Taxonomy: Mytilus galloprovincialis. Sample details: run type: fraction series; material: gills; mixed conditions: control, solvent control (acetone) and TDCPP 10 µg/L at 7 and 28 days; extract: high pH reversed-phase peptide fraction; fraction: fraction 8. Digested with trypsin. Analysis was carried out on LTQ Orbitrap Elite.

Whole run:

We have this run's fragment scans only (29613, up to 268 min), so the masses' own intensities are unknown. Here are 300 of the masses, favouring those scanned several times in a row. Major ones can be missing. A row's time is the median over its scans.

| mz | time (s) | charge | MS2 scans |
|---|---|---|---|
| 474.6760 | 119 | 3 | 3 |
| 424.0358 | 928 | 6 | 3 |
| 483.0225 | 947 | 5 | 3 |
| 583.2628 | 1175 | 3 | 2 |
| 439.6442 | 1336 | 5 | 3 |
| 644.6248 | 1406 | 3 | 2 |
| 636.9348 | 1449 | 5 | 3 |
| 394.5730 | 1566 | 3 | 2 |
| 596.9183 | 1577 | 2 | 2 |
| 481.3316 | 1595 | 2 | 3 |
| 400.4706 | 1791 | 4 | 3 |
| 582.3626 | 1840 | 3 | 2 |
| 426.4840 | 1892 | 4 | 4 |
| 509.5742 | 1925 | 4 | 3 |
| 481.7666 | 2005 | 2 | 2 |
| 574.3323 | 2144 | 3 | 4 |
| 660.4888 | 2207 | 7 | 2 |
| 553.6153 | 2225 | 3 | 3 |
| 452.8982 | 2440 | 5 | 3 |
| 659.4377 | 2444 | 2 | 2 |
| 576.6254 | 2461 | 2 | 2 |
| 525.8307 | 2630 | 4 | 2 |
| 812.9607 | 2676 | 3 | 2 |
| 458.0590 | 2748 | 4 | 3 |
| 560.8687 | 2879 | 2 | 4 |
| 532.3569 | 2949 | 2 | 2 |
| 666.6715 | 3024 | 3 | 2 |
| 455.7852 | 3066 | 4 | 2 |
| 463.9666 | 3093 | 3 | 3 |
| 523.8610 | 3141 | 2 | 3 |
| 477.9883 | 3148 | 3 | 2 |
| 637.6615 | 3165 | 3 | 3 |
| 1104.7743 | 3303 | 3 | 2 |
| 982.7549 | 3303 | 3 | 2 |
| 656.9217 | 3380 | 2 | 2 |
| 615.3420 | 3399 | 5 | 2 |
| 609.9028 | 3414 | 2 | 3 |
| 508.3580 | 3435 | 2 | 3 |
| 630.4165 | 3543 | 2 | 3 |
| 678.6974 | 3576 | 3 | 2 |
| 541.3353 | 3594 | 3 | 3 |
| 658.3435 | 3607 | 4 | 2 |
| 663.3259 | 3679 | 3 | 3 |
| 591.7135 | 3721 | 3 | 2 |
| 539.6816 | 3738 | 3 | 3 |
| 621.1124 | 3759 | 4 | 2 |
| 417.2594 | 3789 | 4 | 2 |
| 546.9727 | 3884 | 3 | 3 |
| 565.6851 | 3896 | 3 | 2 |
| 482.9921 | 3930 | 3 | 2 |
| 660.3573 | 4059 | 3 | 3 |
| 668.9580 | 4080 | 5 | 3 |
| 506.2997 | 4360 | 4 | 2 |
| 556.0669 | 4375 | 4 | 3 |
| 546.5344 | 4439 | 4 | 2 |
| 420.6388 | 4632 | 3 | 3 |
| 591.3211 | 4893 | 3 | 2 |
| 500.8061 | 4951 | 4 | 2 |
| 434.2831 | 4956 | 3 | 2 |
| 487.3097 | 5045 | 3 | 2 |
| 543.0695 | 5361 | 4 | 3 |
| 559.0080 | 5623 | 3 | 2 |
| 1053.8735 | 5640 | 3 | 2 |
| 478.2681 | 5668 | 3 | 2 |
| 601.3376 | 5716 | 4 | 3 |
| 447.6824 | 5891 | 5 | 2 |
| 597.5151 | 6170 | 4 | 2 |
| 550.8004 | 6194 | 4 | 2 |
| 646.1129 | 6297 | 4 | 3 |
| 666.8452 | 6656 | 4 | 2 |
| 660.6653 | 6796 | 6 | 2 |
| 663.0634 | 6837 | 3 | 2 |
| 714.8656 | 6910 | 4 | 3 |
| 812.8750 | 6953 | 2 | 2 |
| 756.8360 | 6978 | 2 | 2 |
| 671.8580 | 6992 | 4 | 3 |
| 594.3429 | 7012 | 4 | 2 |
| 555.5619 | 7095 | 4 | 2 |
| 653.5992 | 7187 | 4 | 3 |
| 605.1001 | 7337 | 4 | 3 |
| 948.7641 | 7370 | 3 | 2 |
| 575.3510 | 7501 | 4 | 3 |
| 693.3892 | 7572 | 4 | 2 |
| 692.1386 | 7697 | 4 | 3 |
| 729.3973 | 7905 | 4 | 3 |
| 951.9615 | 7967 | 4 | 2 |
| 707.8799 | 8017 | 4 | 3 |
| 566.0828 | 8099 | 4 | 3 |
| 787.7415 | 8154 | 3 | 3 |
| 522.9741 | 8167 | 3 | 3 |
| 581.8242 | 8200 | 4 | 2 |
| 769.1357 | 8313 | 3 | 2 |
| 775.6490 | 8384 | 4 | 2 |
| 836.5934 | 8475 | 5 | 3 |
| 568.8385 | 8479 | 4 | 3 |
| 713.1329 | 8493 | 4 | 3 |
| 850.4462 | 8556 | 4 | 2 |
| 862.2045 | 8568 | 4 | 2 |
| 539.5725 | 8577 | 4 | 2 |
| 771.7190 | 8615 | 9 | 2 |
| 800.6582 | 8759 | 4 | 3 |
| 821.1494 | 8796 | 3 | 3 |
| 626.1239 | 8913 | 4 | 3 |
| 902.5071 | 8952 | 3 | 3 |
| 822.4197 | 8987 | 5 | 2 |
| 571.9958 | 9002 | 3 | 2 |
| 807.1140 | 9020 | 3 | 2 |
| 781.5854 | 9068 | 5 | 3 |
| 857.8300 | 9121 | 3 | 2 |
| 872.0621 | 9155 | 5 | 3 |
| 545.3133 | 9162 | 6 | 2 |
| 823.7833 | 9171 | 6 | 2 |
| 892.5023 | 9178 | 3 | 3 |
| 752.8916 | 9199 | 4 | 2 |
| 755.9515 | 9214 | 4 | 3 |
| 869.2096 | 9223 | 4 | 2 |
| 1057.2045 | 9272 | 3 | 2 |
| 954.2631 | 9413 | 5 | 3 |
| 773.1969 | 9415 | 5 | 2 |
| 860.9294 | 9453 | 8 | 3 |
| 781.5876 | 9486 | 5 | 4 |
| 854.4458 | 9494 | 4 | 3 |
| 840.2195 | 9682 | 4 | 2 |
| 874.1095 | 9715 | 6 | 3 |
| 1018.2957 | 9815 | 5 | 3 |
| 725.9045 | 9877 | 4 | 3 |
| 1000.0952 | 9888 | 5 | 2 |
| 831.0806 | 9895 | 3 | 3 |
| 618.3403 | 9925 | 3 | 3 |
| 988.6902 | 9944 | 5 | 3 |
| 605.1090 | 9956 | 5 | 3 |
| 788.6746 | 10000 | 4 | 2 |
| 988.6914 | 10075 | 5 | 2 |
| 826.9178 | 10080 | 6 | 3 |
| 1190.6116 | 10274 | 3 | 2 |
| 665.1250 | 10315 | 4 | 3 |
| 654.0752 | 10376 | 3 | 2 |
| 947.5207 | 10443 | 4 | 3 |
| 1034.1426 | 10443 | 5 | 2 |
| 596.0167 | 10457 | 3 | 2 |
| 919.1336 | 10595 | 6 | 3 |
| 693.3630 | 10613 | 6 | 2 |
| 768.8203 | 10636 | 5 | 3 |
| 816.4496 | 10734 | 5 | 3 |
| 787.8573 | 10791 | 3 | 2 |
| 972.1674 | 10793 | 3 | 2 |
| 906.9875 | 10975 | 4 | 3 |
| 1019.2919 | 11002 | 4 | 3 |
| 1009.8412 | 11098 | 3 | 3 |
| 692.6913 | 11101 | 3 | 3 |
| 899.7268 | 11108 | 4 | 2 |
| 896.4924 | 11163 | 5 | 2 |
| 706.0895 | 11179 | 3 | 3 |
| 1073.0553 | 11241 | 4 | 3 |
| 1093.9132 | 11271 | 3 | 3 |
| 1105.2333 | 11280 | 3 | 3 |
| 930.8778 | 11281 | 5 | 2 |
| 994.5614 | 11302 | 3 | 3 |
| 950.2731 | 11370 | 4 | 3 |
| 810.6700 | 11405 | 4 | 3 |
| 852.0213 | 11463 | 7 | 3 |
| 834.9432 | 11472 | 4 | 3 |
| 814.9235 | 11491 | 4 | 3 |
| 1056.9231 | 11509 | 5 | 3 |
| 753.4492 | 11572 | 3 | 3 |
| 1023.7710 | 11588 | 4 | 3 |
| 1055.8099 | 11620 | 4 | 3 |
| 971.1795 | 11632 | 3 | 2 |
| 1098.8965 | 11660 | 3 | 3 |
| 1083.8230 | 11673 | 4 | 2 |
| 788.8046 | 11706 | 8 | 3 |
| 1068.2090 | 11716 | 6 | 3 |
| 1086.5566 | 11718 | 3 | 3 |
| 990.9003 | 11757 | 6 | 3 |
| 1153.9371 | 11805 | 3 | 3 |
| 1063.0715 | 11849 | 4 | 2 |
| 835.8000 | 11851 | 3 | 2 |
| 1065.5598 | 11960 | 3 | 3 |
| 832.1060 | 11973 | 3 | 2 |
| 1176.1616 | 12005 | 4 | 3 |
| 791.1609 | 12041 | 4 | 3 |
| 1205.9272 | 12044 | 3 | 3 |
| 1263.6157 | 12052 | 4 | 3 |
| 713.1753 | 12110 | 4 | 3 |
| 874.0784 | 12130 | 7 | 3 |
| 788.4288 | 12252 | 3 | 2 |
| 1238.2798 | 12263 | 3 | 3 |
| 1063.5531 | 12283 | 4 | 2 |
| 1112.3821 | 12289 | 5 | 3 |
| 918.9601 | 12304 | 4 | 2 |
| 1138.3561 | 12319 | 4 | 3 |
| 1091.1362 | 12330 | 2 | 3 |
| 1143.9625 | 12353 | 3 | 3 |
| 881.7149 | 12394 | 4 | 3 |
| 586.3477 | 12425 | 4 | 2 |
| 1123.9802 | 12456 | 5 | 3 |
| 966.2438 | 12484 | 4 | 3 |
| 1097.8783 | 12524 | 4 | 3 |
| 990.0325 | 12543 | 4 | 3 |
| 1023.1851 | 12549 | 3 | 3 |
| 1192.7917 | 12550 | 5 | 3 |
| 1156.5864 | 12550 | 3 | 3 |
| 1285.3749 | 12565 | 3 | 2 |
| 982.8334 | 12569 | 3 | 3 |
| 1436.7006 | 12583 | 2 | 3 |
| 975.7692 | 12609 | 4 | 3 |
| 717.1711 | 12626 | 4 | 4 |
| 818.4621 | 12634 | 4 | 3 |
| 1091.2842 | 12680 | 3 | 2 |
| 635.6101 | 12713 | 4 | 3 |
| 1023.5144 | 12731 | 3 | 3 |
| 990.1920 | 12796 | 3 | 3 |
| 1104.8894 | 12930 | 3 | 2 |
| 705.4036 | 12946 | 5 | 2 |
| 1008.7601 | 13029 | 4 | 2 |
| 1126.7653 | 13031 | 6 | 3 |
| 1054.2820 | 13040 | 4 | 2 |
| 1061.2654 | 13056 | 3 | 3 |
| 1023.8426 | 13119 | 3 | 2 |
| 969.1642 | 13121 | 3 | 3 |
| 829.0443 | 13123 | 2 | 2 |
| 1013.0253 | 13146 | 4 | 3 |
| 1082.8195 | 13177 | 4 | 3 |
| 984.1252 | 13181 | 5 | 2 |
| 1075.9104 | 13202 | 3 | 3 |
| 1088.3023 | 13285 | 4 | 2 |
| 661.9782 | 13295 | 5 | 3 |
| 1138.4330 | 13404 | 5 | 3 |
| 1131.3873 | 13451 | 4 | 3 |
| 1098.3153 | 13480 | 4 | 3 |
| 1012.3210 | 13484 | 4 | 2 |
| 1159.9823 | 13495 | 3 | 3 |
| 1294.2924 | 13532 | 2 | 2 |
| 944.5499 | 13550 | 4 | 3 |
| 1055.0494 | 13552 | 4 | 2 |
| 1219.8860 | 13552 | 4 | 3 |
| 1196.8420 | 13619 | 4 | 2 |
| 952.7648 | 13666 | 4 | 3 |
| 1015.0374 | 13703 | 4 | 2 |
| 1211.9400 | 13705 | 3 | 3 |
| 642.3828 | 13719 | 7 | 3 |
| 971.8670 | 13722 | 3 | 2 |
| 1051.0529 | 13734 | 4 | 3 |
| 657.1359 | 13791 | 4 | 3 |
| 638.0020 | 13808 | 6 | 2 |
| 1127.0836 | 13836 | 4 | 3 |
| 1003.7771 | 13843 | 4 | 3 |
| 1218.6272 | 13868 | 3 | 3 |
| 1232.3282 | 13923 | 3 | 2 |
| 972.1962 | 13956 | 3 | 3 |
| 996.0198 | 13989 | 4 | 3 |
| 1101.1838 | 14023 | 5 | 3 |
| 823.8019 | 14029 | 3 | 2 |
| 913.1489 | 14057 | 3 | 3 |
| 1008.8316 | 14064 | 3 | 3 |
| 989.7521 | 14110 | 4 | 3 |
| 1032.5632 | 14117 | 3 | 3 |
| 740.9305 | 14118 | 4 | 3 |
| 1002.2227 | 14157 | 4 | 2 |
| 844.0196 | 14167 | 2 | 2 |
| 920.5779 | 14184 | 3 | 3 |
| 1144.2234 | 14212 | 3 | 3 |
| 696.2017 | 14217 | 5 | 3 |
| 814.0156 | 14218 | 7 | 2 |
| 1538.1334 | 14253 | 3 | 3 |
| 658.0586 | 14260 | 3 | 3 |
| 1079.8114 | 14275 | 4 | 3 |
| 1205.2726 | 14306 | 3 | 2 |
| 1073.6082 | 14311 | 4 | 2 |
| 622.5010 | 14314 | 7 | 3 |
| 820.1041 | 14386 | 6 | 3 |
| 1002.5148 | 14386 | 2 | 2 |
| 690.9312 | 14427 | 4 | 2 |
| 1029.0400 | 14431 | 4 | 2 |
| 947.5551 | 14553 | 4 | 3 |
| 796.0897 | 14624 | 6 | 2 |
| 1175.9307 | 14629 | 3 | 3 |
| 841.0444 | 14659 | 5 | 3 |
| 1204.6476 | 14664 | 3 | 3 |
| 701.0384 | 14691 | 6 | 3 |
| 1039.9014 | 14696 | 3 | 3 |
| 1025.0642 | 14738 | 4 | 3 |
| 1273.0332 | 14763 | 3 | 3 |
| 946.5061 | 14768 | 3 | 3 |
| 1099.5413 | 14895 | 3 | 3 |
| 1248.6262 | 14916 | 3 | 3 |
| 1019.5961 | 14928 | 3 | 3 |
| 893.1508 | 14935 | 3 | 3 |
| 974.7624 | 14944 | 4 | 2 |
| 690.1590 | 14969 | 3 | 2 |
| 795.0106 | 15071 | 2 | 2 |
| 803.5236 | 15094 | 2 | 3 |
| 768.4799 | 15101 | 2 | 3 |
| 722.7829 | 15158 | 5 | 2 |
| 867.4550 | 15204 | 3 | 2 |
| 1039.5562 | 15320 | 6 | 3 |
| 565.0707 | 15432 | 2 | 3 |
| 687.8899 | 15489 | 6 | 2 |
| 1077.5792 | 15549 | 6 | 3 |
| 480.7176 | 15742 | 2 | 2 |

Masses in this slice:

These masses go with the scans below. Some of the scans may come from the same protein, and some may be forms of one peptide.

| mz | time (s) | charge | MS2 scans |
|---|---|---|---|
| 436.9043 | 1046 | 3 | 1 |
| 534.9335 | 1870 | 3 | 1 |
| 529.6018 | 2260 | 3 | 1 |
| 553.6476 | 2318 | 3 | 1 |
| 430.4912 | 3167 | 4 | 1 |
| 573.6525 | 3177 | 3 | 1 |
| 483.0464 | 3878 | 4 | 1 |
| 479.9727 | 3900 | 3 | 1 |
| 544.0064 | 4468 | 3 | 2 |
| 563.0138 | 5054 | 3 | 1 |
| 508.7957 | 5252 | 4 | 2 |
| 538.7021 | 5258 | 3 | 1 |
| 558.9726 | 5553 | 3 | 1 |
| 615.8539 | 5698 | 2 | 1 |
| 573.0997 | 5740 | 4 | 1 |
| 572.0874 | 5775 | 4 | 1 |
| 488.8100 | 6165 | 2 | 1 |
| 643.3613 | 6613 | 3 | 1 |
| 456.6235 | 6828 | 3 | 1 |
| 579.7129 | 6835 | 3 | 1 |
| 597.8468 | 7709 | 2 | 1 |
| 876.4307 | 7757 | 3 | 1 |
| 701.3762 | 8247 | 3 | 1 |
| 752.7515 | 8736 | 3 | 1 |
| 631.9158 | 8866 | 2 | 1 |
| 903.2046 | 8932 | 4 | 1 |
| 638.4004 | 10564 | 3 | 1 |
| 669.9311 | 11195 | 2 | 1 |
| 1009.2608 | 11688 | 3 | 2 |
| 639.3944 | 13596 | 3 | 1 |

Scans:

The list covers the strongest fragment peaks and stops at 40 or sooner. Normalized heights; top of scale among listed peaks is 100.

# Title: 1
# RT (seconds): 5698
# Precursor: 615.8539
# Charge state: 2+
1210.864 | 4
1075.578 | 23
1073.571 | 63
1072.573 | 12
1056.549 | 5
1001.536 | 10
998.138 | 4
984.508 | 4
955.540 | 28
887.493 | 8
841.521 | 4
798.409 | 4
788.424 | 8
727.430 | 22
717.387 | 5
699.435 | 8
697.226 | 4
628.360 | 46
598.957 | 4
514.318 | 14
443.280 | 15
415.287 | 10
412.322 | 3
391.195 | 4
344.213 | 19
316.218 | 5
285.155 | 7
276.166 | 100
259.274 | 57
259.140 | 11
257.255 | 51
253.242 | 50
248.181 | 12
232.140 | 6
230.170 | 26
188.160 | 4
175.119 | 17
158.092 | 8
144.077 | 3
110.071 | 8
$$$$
Top candidate: [+229.1629]-NVANVLDTR
Confidence in the match: almost certain
Source protein: Uncharacterized protein (MGAL_10B077567, A0A8B6HIV7)
Ion assignments: 158.092 -> y1-NH3; 175.119 -> y1; 230.170 -> intact tag; 259.140 -> y2-NH3; 276.166 -> y2; 285.155 -> internal-VAN; 316.218 -> a1; 344.213 -> b1; 391.195 -> y3; 415.287 -> a2; 443.280 -> b2; 514.318 -> b3; 628.360 -> b4; 699.435 -> a5; 717.387 -> y6; 727.430 -> b5; 788.424 -> y7; 887.493 -> y8; 955.540 -> b7

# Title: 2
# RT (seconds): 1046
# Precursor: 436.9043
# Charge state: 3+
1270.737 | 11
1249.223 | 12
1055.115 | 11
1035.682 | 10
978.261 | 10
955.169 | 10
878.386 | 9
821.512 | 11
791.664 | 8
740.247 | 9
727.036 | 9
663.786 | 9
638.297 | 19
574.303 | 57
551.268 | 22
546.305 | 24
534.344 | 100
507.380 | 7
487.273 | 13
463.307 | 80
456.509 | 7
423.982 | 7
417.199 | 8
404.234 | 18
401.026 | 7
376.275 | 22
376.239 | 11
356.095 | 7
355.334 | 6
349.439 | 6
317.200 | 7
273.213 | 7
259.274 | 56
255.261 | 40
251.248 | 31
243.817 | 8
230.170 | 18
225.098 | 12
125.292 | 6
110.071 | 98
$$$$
Top candidate: [+229.1629]-SSM[+15.9949]SHASK[+229.1629]
Confidence in the match: almost certain
Source protein: Uncharacterized protein (MGAL_10B077567, A0A8B6HIV7)
Ion assignments: 110.071 -> H immonium; 225.098 -> internal-SH; 230.170 -> intact tag; 317.200 -> b1; 376.239 -> a2; 376.275 -> y1; 404.234 -> b2; 463.307 -> y2; 487.273 -> b3-CH4SO; 534.344 -> y3; 551.268 -> b3; 574.303 -> b4-CH4SO; 638.297 -> b4

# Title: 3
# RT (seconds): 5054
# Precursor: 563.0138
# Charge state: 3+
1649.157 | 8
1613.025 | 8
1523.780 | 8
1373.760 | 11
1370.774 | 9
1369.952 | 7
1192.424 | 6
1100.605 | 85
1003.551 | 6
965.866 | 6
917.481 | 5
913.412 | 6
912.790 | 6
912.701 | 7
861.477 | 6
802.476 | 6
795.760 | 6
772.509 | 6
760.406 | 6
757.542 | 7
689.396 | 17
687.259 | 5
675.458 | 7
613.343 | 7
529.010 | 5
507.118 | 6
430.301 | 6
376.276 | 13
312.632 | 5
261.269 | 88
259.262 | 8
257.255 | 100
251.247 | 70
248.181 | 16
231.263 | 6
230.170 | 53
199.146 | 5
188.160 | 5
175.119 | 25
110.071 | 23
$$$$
Top candidate: [+229.1629]-K[+229.1629]PNSIVSNITR
Confidence in the match: almost certain
Source protein: Dimethylargininase (MGAL_10B057303, A0A8B6D255)
Ion assignments: 175.119 -> y1; 230.170 -> intact tag; 689.396 -> y6; 802.476 -> y7; 1003.551 -> y9; 1100.605 -> y10

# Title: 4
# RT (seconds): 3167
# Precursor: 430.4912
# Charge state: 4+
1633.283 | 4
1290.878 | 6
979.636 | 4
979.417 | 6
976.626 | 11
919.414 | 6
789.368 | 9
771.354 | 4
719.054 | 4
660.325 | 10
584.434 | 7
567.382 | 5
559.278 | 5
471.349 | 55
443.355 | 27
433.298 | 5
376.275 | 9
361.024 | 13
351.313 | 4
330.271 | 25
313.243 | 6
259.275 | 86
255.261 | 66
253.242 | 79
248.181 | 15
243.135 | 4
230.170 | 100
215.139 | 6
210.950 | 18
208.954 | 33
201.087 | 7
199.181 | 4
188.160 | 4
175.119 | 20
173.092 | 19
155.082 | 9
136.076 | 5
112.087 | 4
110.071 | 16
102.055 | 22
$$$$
Top candidate: K[+229.1629]LLEAEETNMRR
Confidence in the match: about even
Also possible: [+229.1629]-KLLEAEETNMRR - less likely
The site of the modification is ambiguous.
Source protein: Uncharacterized protein (MGAL_10B077567, A0A8B6HIV7), if the peptide is right
Ion assignments (first sequence): 102.055 -> E immonium; 112.087 -> R-NH3 immonium; 175.119 -> y1; 230.170 -> intact tag; 330.271 -> a1; 443.355 -> a2; 471.349 -> b2; 559.278 -> y4-NH3; 584.434 -> b3; 660.325 -> y5-NH3; 789.368 -> y6-NH3

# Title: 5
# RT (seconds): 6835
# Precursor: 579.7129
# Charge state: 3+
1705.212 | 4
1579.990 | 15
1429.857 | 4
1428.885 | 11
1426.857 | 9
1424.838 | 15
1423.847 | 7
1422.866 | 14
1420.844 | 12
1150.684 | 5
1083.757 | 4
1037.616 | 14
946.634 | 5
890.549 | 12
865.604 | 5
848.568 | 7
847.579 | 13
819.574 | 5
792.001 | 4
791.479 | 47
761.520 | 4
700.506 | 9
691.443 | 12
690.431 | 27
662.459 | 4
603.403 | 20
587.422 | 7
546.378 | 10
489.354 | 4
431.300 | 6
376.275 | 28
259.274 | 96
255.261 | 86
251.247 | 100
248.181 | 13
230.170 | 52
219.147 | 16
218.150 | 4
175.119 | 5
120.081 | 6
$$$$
Top candidate: [+229.1629]-K[+229.1629]LFVTSGGLK[+229.1629]
Confidence in the match: almost certain
Source protein: Sperm-associated antigen 6 (MGAL_10B072896, A0A8B6GL71)
Ion assignments: 120.081 -> F immonium; 230.170 -> intact tag; 376.275 -> y1; 489.354 -> y2; 546.378 -> y3; 587.422 -> b1; 603.403 -> y4; 690.431 -> y5; 700.506 -> b2; 791.479 -> y6; 819.574 -> a3; 847.579 -> b3; 890.549 -> y7; 946.634 -> b4; 1037.616 -> y8; 1150.684 -> y9

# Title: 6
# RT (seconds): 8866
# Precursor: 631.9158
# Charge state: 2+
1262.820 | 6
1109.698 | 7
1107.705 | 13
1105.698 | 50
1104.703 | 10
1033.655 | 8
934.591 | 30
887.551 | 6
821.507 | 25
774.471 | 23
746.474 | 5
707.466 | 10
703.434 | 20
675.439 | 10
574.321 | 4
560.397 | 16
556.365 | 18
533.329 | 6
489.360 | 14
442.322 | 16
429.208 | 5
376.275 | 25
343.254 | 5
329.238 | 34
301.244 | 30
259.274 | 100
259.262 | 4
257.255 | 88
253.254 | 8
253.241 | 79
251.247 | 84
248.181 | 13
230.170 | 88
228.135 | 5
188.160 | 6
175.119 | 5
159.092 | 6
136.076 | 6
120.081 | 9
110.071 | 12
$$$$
Top candidate: [+229.1629]-VINFALK[+229.1629]
Confidence in the match: almost certain
Source protein: Phosphomannomutase (MGAL_10B014054, A0A8B6DHY4)
Ion assignments: 120.081 -> F immonium; 230.170 -> intact tag; 301.244 -> a1; 329.238 -> b1; 376.275 -> y1; 442.322 -> b2; 489.360 -> y2; 556.365 -> b3; 560.397 -> y3; 675.439 -> a4; 703.434 -> b4; 707.466 -> y4; 746.474 -> a5; 774.471 -> b5; 821.507 -> y5; 887.551 -> b6; 934.591 -> y6; 1262.820 -> parent

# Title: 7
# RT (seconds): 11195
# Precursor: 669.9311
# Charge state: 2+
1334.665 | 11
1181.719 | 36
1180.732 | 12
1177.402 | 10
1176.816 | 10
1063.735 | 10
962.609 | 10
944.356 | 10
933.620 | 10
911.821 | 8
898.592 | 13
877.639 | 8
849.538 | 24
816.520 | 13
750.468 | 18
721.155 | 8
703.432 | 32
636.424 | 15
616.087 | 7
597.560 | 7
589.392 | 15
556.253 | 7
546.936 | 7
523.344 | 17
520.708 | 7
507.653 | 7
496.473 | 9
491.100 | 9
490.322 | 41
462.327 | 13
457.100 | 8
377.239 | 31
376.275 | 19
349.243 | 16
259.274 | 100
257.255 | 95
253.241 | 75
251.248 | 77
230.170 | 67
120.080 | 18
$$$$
Top candidate: [+229.1629]-FIVNLFK[+229.1629]
Confidence in the match: about even
Also possible: [+229.1629]-FLVNLFK[+229.1629] - about even
These differ only by I and L, which have the same mass.
Source protein: Myosin VII (MGAL_10B076755, A0A8B6H951)
Ion assignments (first sequence): 120.080 -> F immonium; 230.170 -> intact tag; 349.243 -> a1; 376.275 -> y1; 377.239 -> b1; 462.327 -> a2; 490.322 -> b2; 523.344 -> y2; 589.392 -> b3; 636.424 -> y3; 703.432 -> b4; 750.468 -> y4; 816.520 -> b5; 849.538 -> y5; 962.609 -> y6

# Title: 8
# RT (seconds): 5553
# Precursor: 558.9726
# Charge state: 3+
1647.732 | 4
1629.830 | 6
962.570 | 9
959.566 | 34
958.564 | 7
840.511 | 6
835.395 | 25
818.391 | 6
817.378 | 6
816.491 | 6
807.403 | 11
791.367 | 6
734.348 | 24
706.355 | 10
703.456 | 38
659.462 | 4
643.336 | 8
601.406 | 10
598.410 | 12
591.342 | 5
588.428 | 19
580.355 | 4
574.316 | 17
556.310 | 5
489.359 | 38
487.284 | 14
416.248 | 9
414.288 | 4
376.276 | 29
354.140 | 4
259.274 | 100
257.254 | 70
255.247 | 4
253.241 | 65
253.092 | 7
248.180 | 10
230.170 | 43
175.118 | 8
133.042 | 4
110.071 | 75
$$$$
Top candidate: [+229.1629]-WASC[+57.0215]THDVIK[+229.1629]
Confidence in the match: almost certain
Source protein: Uncharacterized protein (MGAL_10B080421, A0A8B6HF91)
Ion assignments: 110.071 -> H immonium; 133.042 -> C(cam) immonium; 230.170 -> intact tag; 354.140 -> internal-THD; 376.276 -> y1; 416.248 -> b1; 487.284 -> b2; 489.359 -> y2; 556.310 -> b3-H2O; 574.316 -> b3; 588.428 -> y3; 703.456 -> y4; 706.355 -> a4; 734.348 -> b4; 807.403 -> a5; 817.378 -> b5-H2O; 835.395 -> b5; 840.511 -> y5

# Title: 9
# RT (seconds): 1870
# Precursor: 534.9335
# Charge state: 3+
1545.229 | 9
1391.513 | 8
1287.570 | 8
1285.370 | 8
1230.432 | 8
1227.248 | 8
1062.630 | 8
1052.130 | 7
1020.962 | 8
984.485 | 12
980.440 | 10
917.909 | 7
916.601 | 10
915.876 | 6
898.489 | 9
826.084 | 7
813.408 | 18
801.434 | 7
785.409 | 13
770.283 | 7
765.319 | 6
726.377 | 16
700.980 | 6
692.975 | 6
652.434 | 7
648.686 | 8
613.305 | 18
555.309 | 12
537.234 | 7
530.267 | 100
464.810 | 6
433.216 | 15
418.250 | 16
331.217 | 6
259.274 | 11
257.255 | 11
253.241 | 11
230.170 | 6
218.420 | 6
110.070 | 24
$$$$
Top candidate: [+229.1629]-TSHGGGSIM[+15.9949]PGGGSR
Confidence in the match: almost certain
Source protein: Uncharacterized protein (MGAL_10B077567, A0A8B6HIV7)
Ion assignments: 110.070 -> H immonium; 230.170 -> intact tag; 331.217 -> b1; 418.250 -> b2; 433.216 -> y5; 530.267 -> y6; 555.309 -> b3; 613.305 -> y7-CH4SO; 726.377 -> b6; 785.409 -> a7; 813.408 -> b7; 984.485 -> y12-CH4SO

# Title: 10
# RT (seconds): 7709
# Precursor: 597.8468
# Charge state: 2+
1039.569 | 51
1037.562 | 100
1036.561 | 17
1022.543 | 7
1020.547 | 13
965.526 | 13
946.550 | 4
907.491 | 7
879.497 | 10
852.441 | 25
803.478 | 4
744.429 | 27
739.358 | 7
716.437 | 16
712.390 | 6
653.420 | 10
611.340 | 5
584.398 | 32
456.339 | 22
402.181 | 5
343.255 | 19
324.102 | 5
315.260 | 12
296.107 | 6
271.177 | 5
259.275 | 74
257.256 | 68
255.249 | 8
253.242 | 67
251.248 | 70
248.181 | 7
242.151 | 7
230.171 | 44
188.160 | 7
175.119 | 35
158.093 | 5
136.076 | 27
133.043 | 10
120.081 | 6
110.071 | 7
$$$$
Top candidate: [+229.1629]-LLQC[+57.0215]YLR
Confidence in the match: almost certain
Source protein: Sperm-associated antigen 6 (MGAL_10B072896, A0A8B6GL71)
Ion assignments: 133.043 -> C(cam) immonium; 136.076 -> Y immonium; 158.093 -> y1-NH3; 175.119 -> y1; 230.171 -> intact tag; 271.177 -> y2-NH3; 315.260 -> a1; 343.255 -> b1; 402.181 -> internal-LQC[+57.0215]; 456.339 -> b2; 584.398 -> b3; 716.437 -> a4; 739.358 -> y5; 744.429 -> b4; 852.441 -> y6; 879.497 -> a5; 907.491 -> b5

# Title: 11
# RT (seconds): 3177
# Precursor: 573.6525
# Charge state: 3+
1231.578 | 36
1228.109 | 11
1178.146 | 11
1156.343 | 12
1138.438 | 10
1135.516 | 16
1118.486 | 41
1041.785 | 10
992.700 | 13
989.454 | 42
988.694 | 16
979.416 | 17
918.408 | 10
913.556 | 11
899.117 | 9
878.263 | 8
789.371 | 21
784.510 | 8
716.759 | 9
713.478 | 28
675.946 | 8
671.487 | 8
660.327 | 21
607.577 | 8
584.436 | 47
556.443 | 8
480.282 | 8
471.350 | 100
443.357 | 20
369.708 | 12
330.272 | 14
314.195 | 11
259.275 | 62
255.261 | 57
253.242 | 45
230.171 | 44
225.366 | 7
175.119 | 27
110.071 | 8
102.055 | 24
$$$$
Top candidate: [+229.1629]-KLLEAEETNMRR
Confidence in the match: about even
Also possible: K[+229.1629]LLEAEETNMRR - about even
The site of the modification is ambiguous.
Source protein: Uncharacterized protein (MGAL_10B077567, A0A8B6HIV7)
Ion assignments (first sequence): 102.055 -> E immonium; 175.119 -> y1; 230.171 -> intact tag; 314.195 -> y2-NH3; 330.272 -> a1; 443.357 -> a2; 471.350 -> b2; 556.443 -> a3; 584.436 -> b3; 660.327 -> y5-NH3; 713.478 -> b4; 784.510 -> b5; 789.371 -> y6-NH3; 913.556 -> b6; 918.408 -> y7-NH3; 989.454 -> y8-NH3; 1118.486 -> y9-NH3; 1135.516 -> y9; 1231.578 -> y10-NH3

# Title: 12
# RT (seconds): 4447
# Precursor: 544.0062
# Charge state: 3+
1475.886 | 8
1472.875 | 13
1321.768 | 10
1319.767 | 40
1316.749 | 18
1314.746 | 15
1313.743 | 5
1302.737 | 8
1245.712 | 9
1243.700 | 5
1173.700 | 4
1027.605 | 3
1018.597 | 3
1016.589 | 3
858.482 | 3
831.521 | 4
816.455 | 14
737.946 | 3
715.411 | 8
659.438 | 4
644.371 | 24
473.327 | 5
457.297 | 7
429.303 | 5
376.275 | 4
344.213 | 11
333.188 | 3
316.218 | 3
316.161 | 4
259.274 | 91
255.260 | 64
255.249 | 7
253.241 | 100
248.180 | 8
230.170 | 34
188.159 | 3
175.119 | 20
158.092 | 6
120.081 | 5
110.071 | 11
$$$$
Top candidate: [+229.1629]-NIK[+229.1629]TAPTIGTR
Confidence in the match: almost certain
Source protein: Uncharacterized protein (MGAL_10B077567, A0A8B6HIV7)
Ion assignments: 158.092 -> y1-NH3; 175.119 -> y1; 230.170 -> intact tag; 316.161 -> y3-NH3; 316.218 -> a1; 333.188 -> y3; 344.213 -> b1; 429.303 -> a2; 457.297 -> b2; 644.371 -> y6; 715.411 -> y7; 816.455 -> y8

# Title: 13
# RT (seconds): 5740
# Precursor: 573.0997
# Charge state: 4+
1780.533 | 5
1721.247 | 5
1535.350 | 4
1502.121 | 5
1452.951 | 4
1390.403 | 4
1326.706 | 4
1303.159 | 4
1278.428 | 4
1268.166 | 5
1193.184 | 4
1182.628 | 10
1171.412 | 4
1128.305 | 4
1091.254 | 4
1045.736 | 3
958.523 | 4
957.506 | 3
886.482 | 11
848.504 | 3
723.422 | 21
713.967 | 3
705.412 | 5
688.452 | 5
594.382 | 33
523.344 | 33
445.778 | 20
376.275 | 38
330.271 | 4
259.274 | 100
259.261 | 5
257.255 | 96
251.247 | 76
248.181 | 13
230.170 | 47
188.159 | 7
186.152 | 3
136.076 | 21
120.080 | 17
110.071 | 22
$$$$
Top candidate: [+229.1629]-YK[+229.1629]K[+229.1629]PGAAYEAFK[+229.1629]
Confidence in the match: almost certain
Source protein: Eukaryotic translation initiation factor 2 subunit 1 (MGAL_10B055447, A0A8B6DKW8)
Ion assignments: 120.080 -> F immonium; 136.076 -> Y immonium; 230.170 -> intact tag; 376.275 -> y1; 523.344 -> y2; 594.382 -> y3; 705.412 -> y4-H2O; 723.422 -> y4; 848.504 -> b9^2+; 886.482 -> y5; 1182.628 -> y9

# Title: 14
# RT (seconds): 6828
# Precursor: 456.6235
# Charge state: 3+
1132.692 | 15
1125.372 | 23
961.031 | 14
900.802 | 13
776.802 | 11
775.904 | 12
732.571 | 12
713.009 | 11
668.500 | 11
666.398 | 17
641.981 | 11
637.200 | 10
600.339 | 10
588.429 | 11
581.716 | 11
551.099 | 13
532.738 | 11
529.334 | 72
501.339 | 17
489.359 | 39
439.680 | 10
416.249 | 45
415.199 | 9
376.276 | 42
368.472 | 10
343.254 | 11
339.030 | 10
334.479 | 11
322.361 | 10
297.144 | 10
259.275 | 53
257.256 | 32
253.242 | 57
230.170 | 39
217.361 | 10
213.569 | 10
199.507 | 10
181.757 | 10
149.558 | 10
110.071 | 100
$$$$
Top candidate: [+229.1629]-WLHNVLK[+229.1629]
Confidence in the match: almost certain
Source protein: Sulfurtransferase (MGAL_10B073610, A0A8B6CUX0)
Ion assignments: 110.071 -> H immonium; 230.170 -> intact tag; 376.276 -> y1; 416.249 -> b1; 489.359 -> y2; 501.339 -> a2; 529.334 -> b2; 588.429 -> y3; 666.398 -> b3

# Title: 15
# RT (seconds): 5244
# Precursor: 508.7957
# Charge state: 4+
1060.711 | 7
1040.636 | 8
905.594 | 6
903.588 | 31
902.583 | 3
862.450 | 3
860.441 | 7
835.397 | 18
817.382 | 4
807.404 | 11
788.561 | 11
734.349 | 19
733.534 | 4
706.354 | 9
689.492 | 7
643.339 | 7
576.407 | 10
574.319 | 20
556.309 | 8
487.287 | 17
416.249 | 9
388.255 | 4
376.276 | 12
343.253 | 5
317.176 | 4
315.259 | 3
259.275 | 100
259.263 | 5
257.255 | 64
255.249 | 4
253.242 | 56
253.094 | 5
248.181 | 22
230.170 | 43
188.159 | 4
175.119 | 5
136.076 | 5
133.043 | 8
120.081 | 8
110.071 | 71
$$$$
Against scan 8, this peptide measures about 357.26 Da heavier. The peaks in common include scan 8's b1, b2, b3, b4, b5 and y1. Shifted by that mass: that scan's y4 to 1060.711 (y5 here).
Top candidate: [+229.1629]-WASC[+57.0215]THDVIK[+229.1629]K[+229.1629]
Confidence in the match: almost certain
Source protein: Uncharacterized protein (MGAL_10B080421, A0A8B6HF91)
Ion assignments: 110.071 -> H immonium; 133.043 -> C(cam) immonium; 230.170 -> intact tag; 376.276 -> y1; 388.255 -> a1; 416.249 -> b1; 487.287 -> b2; 556.309 -> b3-H2O; 574.319 -> b3; 706.354 -> a4; 733.534 -> y2; 734.349 -> b4; 807.404 -> a5; 817.382 -> b5-H2O; 835.397 -> b5; 1060.711 -> y5

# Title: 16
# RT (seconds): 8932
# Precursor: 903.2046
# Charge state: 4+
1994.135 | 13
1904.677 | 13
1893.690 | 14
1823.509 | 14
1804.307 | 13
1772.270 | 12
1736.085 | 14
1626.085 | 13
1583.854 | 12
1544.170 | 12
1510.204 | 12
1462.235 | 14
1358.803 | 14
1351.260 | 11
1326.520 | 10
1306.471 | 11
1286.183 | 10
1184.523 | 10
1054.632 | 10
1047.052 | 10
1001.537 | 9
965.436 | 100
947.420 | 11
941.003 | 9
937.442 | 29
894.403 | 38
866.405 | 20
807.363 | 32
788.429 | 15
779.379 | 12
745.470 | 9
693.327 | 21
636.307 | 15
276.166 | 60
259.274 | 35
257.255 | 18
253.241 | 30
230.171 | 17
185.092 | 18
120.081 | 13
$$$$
Top candidate: [+229.1629]-MSMGGNSAPSFAQGAVSSMSHK[+229.1629]NVANVLDTR
Confidence in the match: highly likely
Source protein: Uncharacterized protein (MGAL_10B077567, A0A8B6HIV7)
Ion assignments: 120.081 -> F immonium; 185.092 -> internal-PS; 230.171 -> intact tag; 276.166 -> y2; 636.307 -> b4; 693.327 -> b5; 779.379 -> a6; 788.429 -> y7; 807.363 -> b6; 866.405 -> a7; 894.403 -> b7; 937.442 -> a8; 947.420 -> b8-H2O; 965.436 -> b8; 1001.537 -> y9; 1358.803 -> y10

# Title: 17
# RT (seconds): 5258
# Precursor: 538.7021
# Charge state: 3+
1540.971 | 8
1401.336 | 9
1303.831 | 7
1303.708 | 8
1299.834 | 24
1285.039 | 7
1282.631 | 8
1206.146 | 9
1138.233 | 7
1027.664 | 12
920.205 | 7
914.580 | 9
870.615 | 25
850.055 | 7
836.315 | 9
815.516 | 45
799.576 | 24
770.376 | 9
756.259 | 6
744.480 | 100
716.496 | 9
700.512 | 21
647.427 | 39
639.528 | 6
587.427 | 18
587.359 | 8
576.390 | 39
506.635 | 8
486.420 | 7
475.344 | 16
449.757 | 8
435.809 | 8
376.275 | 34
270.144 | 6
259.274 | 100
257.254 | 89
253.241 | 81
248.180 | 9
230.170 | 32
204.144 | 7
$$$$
Top candidate: [+229.1629]-K[+229.1629]LVAPATVK[+229.1629]
Confidence in the match: almost certain
Source protein: Mitochondria-eating protein C-terminal domain-containing protein (MGAL_10B076470, A0A8B6D420)
Ion assignments: 230.170 -> intact tag; 270.144 -> internal-PAT; 376.275 -> y1; 435.809 -> b4^2+; 475.344 -> y2; 576.390 -> y3; 587.427 -> b1; 647.427 -> y4; 700.512 -> b2; 744.480 -> y5; 799.576 -> b3; 815.516 -> y6; 870.615 -> b4; 914.580 -> y7; 1027.664 -> y8

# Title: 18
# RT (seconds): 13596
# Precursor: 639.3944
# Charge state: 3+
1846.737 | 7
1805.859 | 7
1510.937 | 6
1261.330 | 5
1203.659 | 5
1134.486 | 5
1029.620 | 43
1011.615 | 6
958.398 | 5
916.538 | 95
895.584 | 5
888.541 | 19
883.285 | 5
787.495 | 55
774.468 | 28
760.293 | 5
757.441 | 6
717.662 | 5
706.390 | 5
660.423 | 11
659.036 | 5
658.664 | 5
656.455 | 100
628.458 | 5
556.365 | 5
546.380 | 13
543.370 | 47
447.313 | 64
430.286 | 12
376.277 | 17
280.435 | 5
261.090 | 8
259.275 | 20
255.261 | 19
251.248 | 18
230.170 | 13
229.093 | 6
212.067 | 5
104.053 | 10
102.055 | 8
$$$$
Top candidate: [+229.1629]-TVLIMELINNVAK[+229.1629]
Confidence in the match: almost certain
Source protein: ATP synthase subunit beta (MGAL_10B034457, A0A8B6H7T7)
Ion assignments: 102.055 -> E immonium; 104.053 -> M immonium; 229.093 -> internal-NN; 230.170 -> intact tag; 261.090 -> internal-ME; 376.277 -> y1; 430.286 -> b2; 447.313 -> y2; 543.370 -> b3; 546.380 -> y3; 628.458 -> a4; 656.455 -> b4; 660.423 -> y4; 757.441 -> y5-NH3; 774.468 -> y5; 787.495 -> b5; 888.541 -> a6; 916.538 -> b6; 1011.615 -> b7-H2O; 1029.620 -> b7

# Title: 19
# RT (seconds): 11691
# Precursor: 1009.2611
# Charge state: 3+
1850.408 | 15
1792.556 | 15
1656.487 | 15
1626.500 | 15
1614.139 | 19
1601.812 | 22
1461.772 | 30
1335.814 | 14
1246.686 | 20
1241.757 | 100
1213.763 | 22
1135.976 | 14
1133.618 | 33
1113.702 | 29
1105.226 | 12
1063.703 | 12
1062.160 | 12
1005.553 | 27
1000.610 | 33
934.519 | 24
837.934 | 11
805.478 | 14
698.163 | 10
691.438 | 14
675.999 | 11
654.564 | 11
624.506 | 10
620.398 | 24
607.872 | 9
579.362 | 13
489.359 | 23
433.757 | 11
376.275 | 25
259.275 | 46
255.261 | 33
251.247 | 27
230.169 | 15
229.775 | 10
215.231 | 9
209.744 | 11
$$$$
Top candidate: [+229.1629]-GK[+229.1629]LNELQPLISQLQAENAMLK[+229.1629]
Confidence in the match: almost certain
Source protein: Uncharacterized protein (MGAL_10B077567, A0A8B6HIV7)
Ion assignments: 230.169 -> intact tag; 376.275 -> y1; 489.359 -> y2; 620.398 -> y3; 691.438 -> y4; 805.478 -> y5; 934.519 -> y6; 1000.610 -> b5; 1005.553 -> y7; 1113.702 -> b6; 1133.618 -> y8; 1213.763 -> a7; 1241.757 -> b7; 1246.686 -> y9; 1461.772 -> y11

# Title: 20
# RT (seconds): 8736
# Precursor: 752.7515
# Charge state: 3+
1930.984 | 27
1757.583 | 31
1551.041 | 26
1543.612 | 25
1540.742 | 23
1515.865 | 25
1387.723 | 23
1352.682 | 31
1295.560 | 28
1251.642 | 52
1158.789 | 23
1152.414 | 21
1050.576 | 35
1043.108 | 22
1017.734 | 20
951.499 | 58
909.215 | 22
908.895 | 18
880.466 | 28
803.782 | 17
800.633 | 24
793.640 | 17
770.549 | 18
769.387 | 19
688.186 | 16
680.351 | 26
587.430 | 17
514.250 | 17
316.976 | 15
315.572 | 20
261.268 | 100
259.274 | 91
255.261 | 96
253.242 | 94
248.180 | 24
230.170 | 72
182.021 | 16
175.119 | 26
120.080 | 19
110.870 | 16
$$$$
Top candidate: [+229.1629]-K[+229.1629]ETSTNSVASIFAWTR
Confidence in the match: almost certain
Source protein: isocitrate dehydrogenase (NADP(+)) (MGAL_10B082744, A0A8B6C864)
Ion assignments: 120.080 -> F immonium; 175.119 -> y1; 230.170 -> intact tag; 587.430 -> b1; 680.351 -> y5; 880.466 -> y7; 951.499 -> y8; 1050.576 -> y9; 1251.642 -> y11; 1352.682 -> y12

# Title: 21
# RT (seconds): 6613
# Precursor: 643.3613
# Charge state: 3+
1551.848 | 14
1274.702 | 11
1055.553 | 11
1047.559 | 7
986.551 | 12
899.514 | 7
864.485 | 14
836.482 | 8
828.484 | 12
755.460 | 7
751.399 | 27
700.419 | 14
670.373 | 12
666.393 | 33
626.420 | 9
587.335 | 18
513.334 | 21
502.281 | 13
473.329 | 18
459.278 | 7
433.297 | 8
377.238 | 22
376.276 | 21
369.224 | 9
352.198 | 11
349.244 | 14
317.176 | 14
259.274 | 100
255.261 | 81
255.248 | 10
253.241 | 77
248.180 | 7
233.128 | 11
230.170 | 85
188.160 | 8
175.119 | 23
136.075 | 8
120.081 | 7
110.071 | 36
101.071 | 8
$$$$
Top candidate: [+229.1629]-FPYGGLNAGRPVTPPR
Confidence in the match: highly likely
Source protein: Serine/threonine-protein phosphatase (MGAL_10B033404, A0A8B6EJ43)
Ion assignments: 120.081 -> F immonium; 136.075 -> Y immonium; 175.119 -> y1; 230.170 -> intact tag; 349.244 -> a1; 352.198 -> y3-NH3; 369.224 -> y3; 377.238 -> b1; 666.393 -> y6; 751.399 -> b5; 836.482 -> a6; 864.485 -> b6; 1274.702 -> y13-NH3; 1551.848 -> y15
Probably mixed in: [+229.1629]-TQQLQASWELHK[+229.1629], charge 3, m/z 643.03; its peaks: 376.276 -> y1; 459.278 -> b2; 513.334 -> y2; 587.335 -> b3; 626.420 -> y3; 700.419 -> b4; 755.460 -> y4; 899.514 -> b6; 986.551 -> b7

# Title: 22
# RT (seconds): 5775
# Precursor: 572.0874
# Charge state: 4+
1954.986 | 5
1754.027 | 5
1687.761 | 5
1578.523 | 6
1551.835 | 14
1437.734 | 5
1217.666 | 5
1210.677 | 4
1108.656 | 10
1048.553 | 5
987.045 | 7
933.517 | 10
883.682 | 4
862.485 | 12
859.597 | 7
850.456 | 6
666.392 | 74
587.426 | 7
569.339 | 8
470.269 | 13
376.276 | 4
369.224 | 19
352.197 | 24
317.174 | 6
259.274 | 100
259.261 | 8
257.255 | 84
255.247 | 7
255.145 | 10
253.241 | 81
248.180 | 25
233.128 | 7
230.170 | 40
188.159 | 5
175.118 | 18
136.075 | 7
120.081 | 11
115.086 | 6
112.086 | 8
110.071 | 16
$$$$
Against scan 21, the neutral mass is about 357.26 Da heavier. Recurring here: scan 21's y1, y3, y6 and y15. Shifted by that mass: that scan's b5 to 1108.656 (b6 here).
Top candidate: [+229.1629]-K[+229.1629]FPYGGLNAGRPVTPPR
Confidence in the match: almost certain
Source protein: Serine/threonine-protein phosphatase (MGAL_10B033404, A0A8B6EJ43)
Ion assignments: 112.086 -> R-NH3 immonium; 120.081 -> F immonium; 136.075 -> Y immonium; 175.118 -> y1; 230.170 -> intact tag; 255.145 -> y2-NH3; 352.197 -> y3-NH3; 369.224 -> y3; 470.269 -> y4; 569.339 -> y5; 587.426 -> b1; 666.392 -> y6; 862.485 -> y8-NH3; 933.517 -> y9-NH3; 1108.656 -> b6; 1217.666 -> y12-NH3; 1551.835 -> y15

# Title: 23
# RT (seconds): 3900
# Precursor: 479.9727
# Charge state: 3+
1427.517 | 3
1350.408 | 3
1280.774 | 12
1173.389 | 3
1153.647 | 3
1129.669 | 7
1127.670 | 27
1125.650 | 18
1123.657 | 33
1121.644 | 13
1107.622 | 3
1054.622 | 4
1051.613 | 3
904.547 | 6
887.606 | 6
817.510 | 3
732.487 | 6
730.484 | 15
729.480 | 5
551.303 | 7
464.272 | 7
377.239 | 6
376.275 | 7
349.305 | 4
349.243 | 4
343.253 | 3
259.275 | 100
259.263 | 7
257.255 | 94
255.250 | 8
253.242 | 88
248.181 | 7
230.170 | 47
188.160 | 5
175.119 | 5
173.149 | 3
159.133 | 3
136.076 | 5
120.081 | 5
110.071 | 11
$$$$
Top candidate: [+229.1629]-FSSPGK[+229.1629]K[+229.1629]
Confidence in the match: about even
Source protein: Chromo domain-containing protein (MGAL_10B082718, A0A8B6CJE0), if the peptide is right
Ion assignments: 120.081 -> F immonium; 230.170 -> intact tag; 349.243 -> a1; 376.275 -> y1; 377.239 -> b1; 464.272 -> b2; 551.303 -> b3; 887.606 -> y4

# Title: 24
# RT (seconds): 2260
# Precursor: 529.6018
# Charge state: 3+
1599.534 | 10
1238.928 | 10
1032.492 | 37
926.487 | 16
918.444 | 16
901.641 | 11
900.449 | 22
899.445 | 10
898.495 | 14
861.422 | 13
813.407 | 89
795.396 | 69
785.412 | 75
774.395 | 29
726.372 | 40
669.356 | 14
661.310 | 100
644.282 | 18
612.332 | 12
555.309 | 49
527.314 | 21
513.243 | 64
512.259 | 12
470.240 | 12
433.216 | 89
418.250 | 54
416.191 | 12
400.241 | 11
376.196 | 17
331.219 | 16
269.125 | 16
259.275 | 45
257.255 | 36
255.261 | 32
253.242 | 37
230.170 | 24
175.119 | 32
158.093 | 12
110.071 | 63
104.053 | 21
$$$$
Compared with scan 9, this peptide measures about 16.00 Da lighter. The peaks in common include scan 9's b1, b2, b3, b6, b7 and y5.
Top candidate: [+229.1629]-TSHGGGSIMPGGGSR
Confidence in the match: almost certain
Source protein: Uncharacterized protein (MGAL_10B077567, A0A8B6HIV7)
Ion assignments: 104.053 -> M immonium; 110.071 -> H immonium; 158.093 -> y1-NH3; 175.119 -> y1; 230.170 -> intact tag; 269.125 -> internal-PGGG; 331.219 -> b1; 376.196 -> y4; 400.241 -> b2-H2O; 416.191 -> y5-NH3; 418.250 -> b2; 433.216 -> y5; 512.259 -> y6-H2O; 513.243 -> y6-NH3; 527.314 -> a3; 555.309 -> b3; 612.332 -> b4; 644.282 -> y7-NH3; 661.310 -> y7; 669.356 -> b5; 726.372 -> b6; 774.395 -> y8; 785.412 -> a7; 795.396 -> b7-H2O; 813.407 -> b7; 861.422 -> y9; 898.495 -> a8; 918.444 -> y10; 926.487 -> b8; 1032.492 -> y12

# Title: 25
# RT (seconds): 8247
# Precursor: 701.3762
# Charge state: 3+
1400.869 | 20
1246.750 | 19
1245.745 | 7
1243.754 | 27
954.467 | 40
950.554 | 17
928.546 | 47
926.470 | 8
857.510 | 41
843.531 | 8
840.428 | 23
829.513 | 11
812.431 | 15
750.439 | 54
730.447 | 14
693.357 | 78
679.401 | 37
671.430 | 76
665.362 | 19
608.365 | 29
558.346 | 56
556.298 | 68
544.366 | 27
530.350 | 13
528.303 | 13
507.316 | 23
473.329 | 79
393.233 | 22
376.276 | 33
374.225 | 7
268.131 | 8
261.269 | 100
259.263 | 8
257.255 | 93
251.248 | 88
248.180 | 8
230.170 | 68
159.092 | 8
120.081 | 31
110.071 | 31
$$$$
Top candidate: [+229.1629]-YYHFNPTSIAATMK[+229.1629]
Confidence in the match: almost certain
Source protein: Thioredoxin domain-containing protein 12 (MGAL_10B077121, A0A8B6BXD2)
Ion assignments: 110.071 -> H immonium; 120.081 -> F immonium; 230.170 -> intact tag; 376.276 -> y1; 393.233 -> b1; 507.316 -> y2; 528.303 -> a2; 556.298 -> b2; 608.365 -> y3; 665.362 -> a3; 679.401 -> y4; 693.357 -> b3; 750.439 -> y5; 812.431 -> a4; 840.428 -> b4; 926.470 -> a5; 950.554 -> y7; 954.467 -> b5

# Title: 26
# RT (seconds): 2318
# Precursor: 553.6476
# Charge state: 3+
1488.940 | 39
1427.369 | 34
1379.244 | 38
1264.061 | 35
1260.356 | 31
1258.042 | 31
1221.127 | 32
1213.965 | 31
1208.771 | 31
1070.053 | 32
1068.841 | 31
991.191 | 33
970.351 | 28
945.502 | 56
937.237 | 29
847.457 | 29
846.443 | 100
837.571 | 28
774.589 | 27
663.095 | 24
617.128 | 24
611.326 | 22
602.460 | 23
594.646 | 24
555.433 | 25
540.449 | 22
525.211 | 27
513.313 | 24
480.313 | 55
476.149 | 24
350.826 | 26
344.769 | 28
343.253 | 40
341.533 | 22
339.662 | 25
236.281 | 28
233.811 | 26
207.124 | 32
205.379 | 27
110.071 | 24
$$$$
Top candidate: [+229.1629]-LHPHVSAVAQNTR
Confidence in the match: more likely than not
Source protein: GTP-binding protein 1 (AM593_09044, A0A3L5TTW6), if the peptide is right
Ion assignments: 110.071 -> H immonium; 343.253 -> b1; 480.313 -> b2; 846.443 -> y8; 945.502 -> y9

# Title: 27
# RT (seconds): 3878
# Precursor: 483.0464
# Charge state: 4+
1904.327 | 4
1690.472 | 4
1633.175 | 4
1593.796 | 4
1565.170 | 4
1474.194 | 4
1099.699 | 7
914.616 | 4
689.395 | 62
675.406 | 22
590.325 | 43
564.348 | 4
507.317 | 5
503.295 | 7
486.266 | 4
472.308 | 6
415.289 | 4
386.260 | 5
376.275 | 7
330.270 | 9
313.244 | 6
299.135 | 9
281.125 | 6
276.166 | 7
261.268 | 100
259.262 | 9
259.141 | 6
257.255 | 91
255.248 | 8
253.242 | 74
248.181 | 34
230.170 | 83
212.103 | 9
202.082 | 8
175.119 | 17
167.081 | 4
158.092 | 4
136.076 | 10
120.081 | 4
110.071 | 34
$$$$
Top candidate: NK[+229.1629]K[+229.1629]PNSIVSNITR
Confidence in the match: almost certain
Source protein: Dimethylargininase (MGAL_10B057303, A0A8B6D255)
Ion assignments: 158.092 -> y1-NH3; 175.119 -> y1; 230.170 -> intact tag; 259.141 -> y2-NH3; 276.166 -> y2; 281.125 -> internal-PNS-H2O; 299.135 -> internal-PNS; 415.289 -> b3^2+; 472.308 -> b2; 486.266 -> y4-NH3; 503.295 -> y4; 564.348 -> b6^2+; 590.325 -> y5; 689.395 -> y6

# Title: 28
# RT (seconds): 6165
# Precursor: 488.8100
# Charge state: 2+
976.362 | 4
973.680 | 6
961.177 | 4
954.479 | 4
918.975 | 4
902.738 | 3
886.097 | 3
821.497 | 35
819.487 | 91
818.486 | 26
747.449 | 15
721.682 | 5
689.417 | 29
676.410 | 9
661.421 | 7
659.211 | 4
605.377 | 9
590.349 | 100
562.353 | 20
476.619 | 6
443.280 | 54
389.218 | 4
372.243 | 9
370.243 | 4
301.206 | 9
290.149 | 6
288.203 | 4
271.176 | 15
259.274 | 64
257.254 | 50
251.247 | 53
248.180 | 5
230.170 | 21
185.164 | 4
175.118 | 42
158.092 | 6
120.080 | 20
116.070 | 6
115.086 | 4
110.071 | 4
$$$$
Top candidate: [+229.1629]-AAAFVLR
Confidence in the match: almost certain
Source protein: Sperm-associated antigen 6 (MGAL_10B072896, A0A8B6GL71)
Ion assignments: 120.080 -> F immonium; 158.092 -> y1-NH3; 175.118 -> y1; 230.170 -> intact tag; 271.176 -> y2-NH3; 288.203 -> y2; 290.149 -> internal-AAF; 301.206 -> b1; 370.243 -> y3-NH3; 372.243 -> b2; 389.218 -> internal-AAFV; 443.280 -> b3; 562.353 -> a4; 590.349 -> b4; 605.377 -> y5; 661.421 -> a5; 676.410 -> y6; 689.417 -> b5

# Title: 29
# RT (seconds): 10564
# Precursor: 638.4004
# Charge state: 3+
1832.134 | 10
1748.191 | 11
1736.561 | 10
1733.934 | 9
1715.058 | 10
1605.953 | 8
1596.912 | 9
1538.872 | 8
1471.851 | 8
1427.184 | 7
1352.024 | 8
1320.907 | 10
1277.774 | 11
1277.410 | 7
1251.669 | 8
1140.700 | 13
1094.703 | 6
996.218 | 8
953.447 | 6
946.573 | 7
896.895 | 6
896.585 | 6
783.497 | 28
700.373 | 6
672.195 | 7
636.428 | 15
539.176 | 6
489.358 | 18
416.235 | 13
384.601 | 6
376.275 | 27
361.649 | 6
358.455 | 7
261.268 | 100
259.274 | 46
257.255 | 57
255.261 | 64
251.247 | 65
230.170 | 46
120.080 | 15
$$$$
Top candidate: [+229.1629]-ADK[+229.1629]PFLFFIK[+229.1629]
Confidence in the match: almost certain
Source protein: Serpin B (MGAL_10B046390, A0A8B6EWL8)
Ion assignments: 120.080 -> F immonium; 230.170 -> intact tag; 376.275 -> y1; 416.235 -> b2; 489.358 -> y2; 636.428 -> y3; 783.497 -> y4; 896.585 -> y5; 1140.700 -> y7; 1277.774 -> b7

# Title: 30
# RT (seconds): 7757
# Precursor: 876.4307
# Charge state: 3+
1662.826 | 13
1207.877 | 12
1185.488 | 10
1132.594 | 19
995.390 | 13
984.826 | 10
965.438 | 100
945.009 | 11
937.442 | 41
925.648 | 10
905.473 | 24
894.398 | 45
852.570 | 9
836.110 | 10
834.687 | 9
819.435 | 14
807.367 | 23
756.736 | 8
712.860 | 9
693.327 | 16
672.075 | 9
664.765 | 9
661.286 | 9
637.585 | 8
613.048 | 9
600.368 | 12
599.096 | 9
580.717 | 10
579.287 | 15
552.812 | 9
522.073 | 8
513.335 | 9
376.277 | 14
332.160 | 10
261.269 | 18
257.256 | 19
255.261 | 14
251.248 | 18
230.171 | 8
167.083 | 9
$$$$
Compared with scan 16, the neutral mass is about 982.52 Da lighter. The peaks in common include scan 16's b5, b6, b7 and b8. Shifted by that mass: that scan's y10 to 376.277 (y1 here).
Top candidate: [+229.1629]-MSMGGNSAPSFAQGAVSSMSHK[+229.1629]
Confidence in the match: highly likely
Source protein: Uncharacterized protein (MGAL_10B077567, A0A8B6HIV7)
Ion assignments: 230.171 -> intact tag; 332.160 -> internal-PSF; 376.277 -> y1; 513.335 -> y2; 579.287 -> b3; 600.368 -> y3; 693.327 -> b5; 807.367 -> b6; 894.398 -> b7; 905.473 -> y6; 937.442 -> a8; 965.438 -> b8; 1132.594 -> y9; 1662.826 -> y14

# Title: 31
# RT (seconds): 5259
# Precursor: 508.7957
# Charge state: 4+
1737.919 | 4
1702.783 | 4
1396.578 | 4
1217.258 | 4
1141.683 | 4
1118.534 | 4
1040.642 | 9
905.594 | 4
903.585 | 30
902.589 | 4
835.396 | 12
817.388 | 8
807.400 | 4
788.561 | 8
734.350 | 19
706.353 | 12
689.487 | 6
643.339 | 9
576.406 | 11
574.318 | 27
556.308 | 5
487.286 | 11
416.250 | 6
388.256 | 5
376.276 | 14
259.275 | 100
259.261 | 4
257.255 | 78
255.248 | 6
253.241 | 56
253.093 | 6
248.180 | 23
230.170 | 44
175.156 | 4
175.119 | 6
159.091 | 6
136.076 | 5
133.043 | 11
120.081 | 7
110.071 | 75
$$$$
Same precursor as scan 15 and at about the same time. Recurring here: scan 15's b1, b2, b3, b4, b5 and y1.
Top candidate: [+229.1629]-WASC[+57.0215]THDVIK[+229.1629]K[+229.1629]
Confidence in the match: almost certain
Source protein: Uncharacterized protein (MGAL_10B080421, A0A8B6HF91)
Ion assignments: 110.071 -> H immonium; 133.043 -> C(cam) immonium; 159.091 -> W immonium; 230.170 -> intact tag; 376.276 -> y1; 388.256 -> a1; 416.250 -> b1; 487.286 -> b2; 556.308 -> b3-H2O; 574.318 -> b3; 706.353 -> a4; 734.350 -> b4; 807.400 -> a5; 817.388 -> b5-H2O; 835.396 -> b5

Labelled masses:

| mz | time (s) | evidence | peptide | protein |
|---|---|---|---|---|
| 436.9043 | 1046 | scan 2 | [+229.1629]-SSM[+15.9949]SHASK[+229.1629] | Uncharacterized protein (A0A8B6HIV7) |
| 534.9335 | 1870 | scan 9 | [+229.1629]-TSHGGGSIM[+15.9949]PGGGSR | Uncharacterized protein (A0A8B6HIV7) |
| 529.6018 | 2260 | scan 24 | [+229.1629]-TSHGGGSIMPGGGSR | Uncharacterized protein (A0A8B6HIV7) |
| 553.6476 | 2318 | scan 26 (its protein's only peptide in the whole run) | [+229.1629]-LHPHVSAVAQNTR (uncertain) | GTP-binding protein 1 (A0A3L5TTW6), if the peptide is right (rests on one peptide) |
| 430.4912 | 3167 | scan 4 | K[+229.1629]LLEAEETNMRR (uncertain) | Uncharacterized protein (A0A8B6HIV7), if the peptide is right |
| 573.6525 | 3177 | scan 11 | [+229.1629]-KLLEAEETNMRR (site uncertain) | Uncharacterized protein (A0A8B6HIV7) |
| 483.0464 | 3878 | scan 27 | NK[+229.1629]K[+229.1629]PNSIVSNITR | Dimethylargininase (A0A8B6D255) |
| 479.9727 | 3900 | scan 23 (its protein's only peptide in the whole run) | [+229.1629]-FSSPGK[+229.1629]K[+229.1629] (only a guess) | Chromo domain-containing protein (A0A8B6CJE0), if the peptide is right (rests on one peptide) |
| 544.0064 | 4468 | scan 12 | [+229.1629]-NIK[+229.1629]TAPTIGTR | Uncharacterized protein (A0A8B6HIV7) |
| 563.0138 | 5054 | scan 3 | [+229.1629]-K[+229.1629]PNSIVSNITR | Dimethylargininase (A0A8B6D255) |
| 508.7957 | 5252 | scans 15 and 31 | [+229.1629]-WASC[+57.0215]THDVIK[+229.1629]K[+229.1629] | Uncharacterized protein (A0A8B6HF91) |
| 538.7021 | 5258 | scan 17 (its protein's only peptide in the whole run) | [+229.1629]-K[+229.1629]LVAPATVK[+229.1629] | Mitochondria-eating protein C-terminal domain-containing protein (A0A8B6D420) (rests on one peptide) |
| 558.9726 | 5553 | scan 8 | [+229.1629]-WASC[+57.0215]THDVIK[+229.1629] | Uncharacterized protein (A0A8B6HF91) |
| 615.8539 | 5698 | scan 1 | [+229.1629]-NVANVLDTR | Uncharacterized protein (A0A8B6HIV7) |
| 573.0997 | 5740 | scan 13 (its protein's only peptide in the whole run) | [+229.1629]-YK[+229.1629]K[+229.1629]PGAAYEAFK[+229.1629] | Eukaryotic translation initiation factor 2 subunit 1 (A0A8B6DKW8) (rests on one peptide) |
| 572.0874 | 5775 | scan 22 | [+229.1629]-K[+229.1629]FPYGGLNAGRPVTPPR | Serine/threonine-protein phosphatase (A0A8B6EJ43) |
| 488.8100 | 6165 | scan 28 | [+229.1629]-AAAFVLR | Sperm-associated antigen 6 (A0A8B6GL71) |
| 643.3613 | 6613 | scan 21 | [+229.1629]-FPYGGLNAGRPVTPPR | Serine/threonine-protein phosphatase (A0A8B6EJ43) |
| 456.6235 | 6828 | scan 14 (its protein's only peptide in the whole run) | [+229.1629]-WLHNVLK[+229.1629] | Sulfurtransferase (A0A8B6CUX0) (rests on one peptide) |
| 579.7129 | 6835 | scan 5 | [+229.1629]-K[+229.1629]LFVTSGGLK[+229.1629] | Sperm-associated antigen 6 (A0A8B6GL71) |
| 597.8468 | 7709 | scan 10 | [+229.1629]-LLQC[+57.0215]YLR | Sperm-associated antigen 6 (A0A8B6GL71) |
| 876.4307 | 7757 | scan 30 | [+229.1629]-MSMGGNSAPSFAQGAVSSMSHK[+229.1629] | Uncharacterized protein (A0A8B6HIV7) |
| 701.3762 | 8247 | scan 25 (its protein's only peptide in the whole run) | [+229.1629]-YYHFNPTSIAATMK[+229.1629] | Thioredoxin domain-containing protein 12 (A0A8B6BXD2) (rests on one peptide) |
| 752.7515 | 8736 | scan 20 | [+229.1629]-K[+229.1629]ETSTNSVASIFAWTR | isocitrate dehydrogenase (NADP(+)) (A0A8B6C864) |
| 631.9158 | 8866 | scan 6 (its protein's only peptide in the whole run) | [+229.1629]-VINFALK[+229.1629] | Phosphomannomutase (A0A8B6DHY4) (rests on one peptide) |
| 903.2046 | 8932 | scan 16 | [+229.1629]-MSMGGNSAPSFAQGAVSSMSHK[+229.1629]NVANVLDTR | Uncharacterized protein (A0A8B6HIV7) |
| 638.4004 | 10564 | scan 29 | [+229.1629]-ADK[+229.1629]PFLFFIK[+229.1629] | Serpin B (A0A8B6EWL8) |
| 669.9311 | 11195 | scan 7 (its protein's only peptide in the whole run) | [+229.1629]-FIVNLFK[+229.1629] (I or L uncertain) | Myosin VII (A0A8B6H951) (rests on one peptide) |
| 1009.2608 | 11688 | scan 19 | [+229.1629]-GK[+229.1629]LNELQPLISQLQAENAMLK[+229.1629] | Uncharacterized protein (A0A8B6HIV7) |
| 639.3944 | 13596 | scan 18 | [+229.1629]-TVLIMELINNVAK[+229.1629] | ATP synthase subunit beta (A0A8B6H7T7) |

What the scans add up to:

- Scans 1, 2, 9, 11, 12, 16, 19, 24 and 30: 8 peptides of Uncharacterized protein (MGAL_10B077567, A0A8B6HIV7). These scans cover residues 11-21, 28-42, 48-78, 344-364, 425-436 and 468-475 of its 590 residues. Scan 4 may belong here too.
- Scans 3 and 27: 2 peptides of Dimethylargininase (MGAL_10B057303, A0A8B6D255). These scans cover residues 279-291 of its 303 residues.
- Scans 5, 10 and 28: 3 peptides of Sperm-associated antigen 6 (MGAL_10B072896, A0A8B6GL71). These scans cover residues 102-108, 383-389 and 448-457 of its 507 residues.
- Scans 8, 15 and 31: 2 peptides of Uncharacterized protein (MGAL_10B080421, A0A8B6HF91). These scans cover residues 158-168 of its 191 residues.
- Scans 21 and 22: 2 peptides of Serine/threonine-protein phosphatase (MGAL_10B033404, A0A8B6EJ43). These scans cover residues 303-319 of its 328 residues.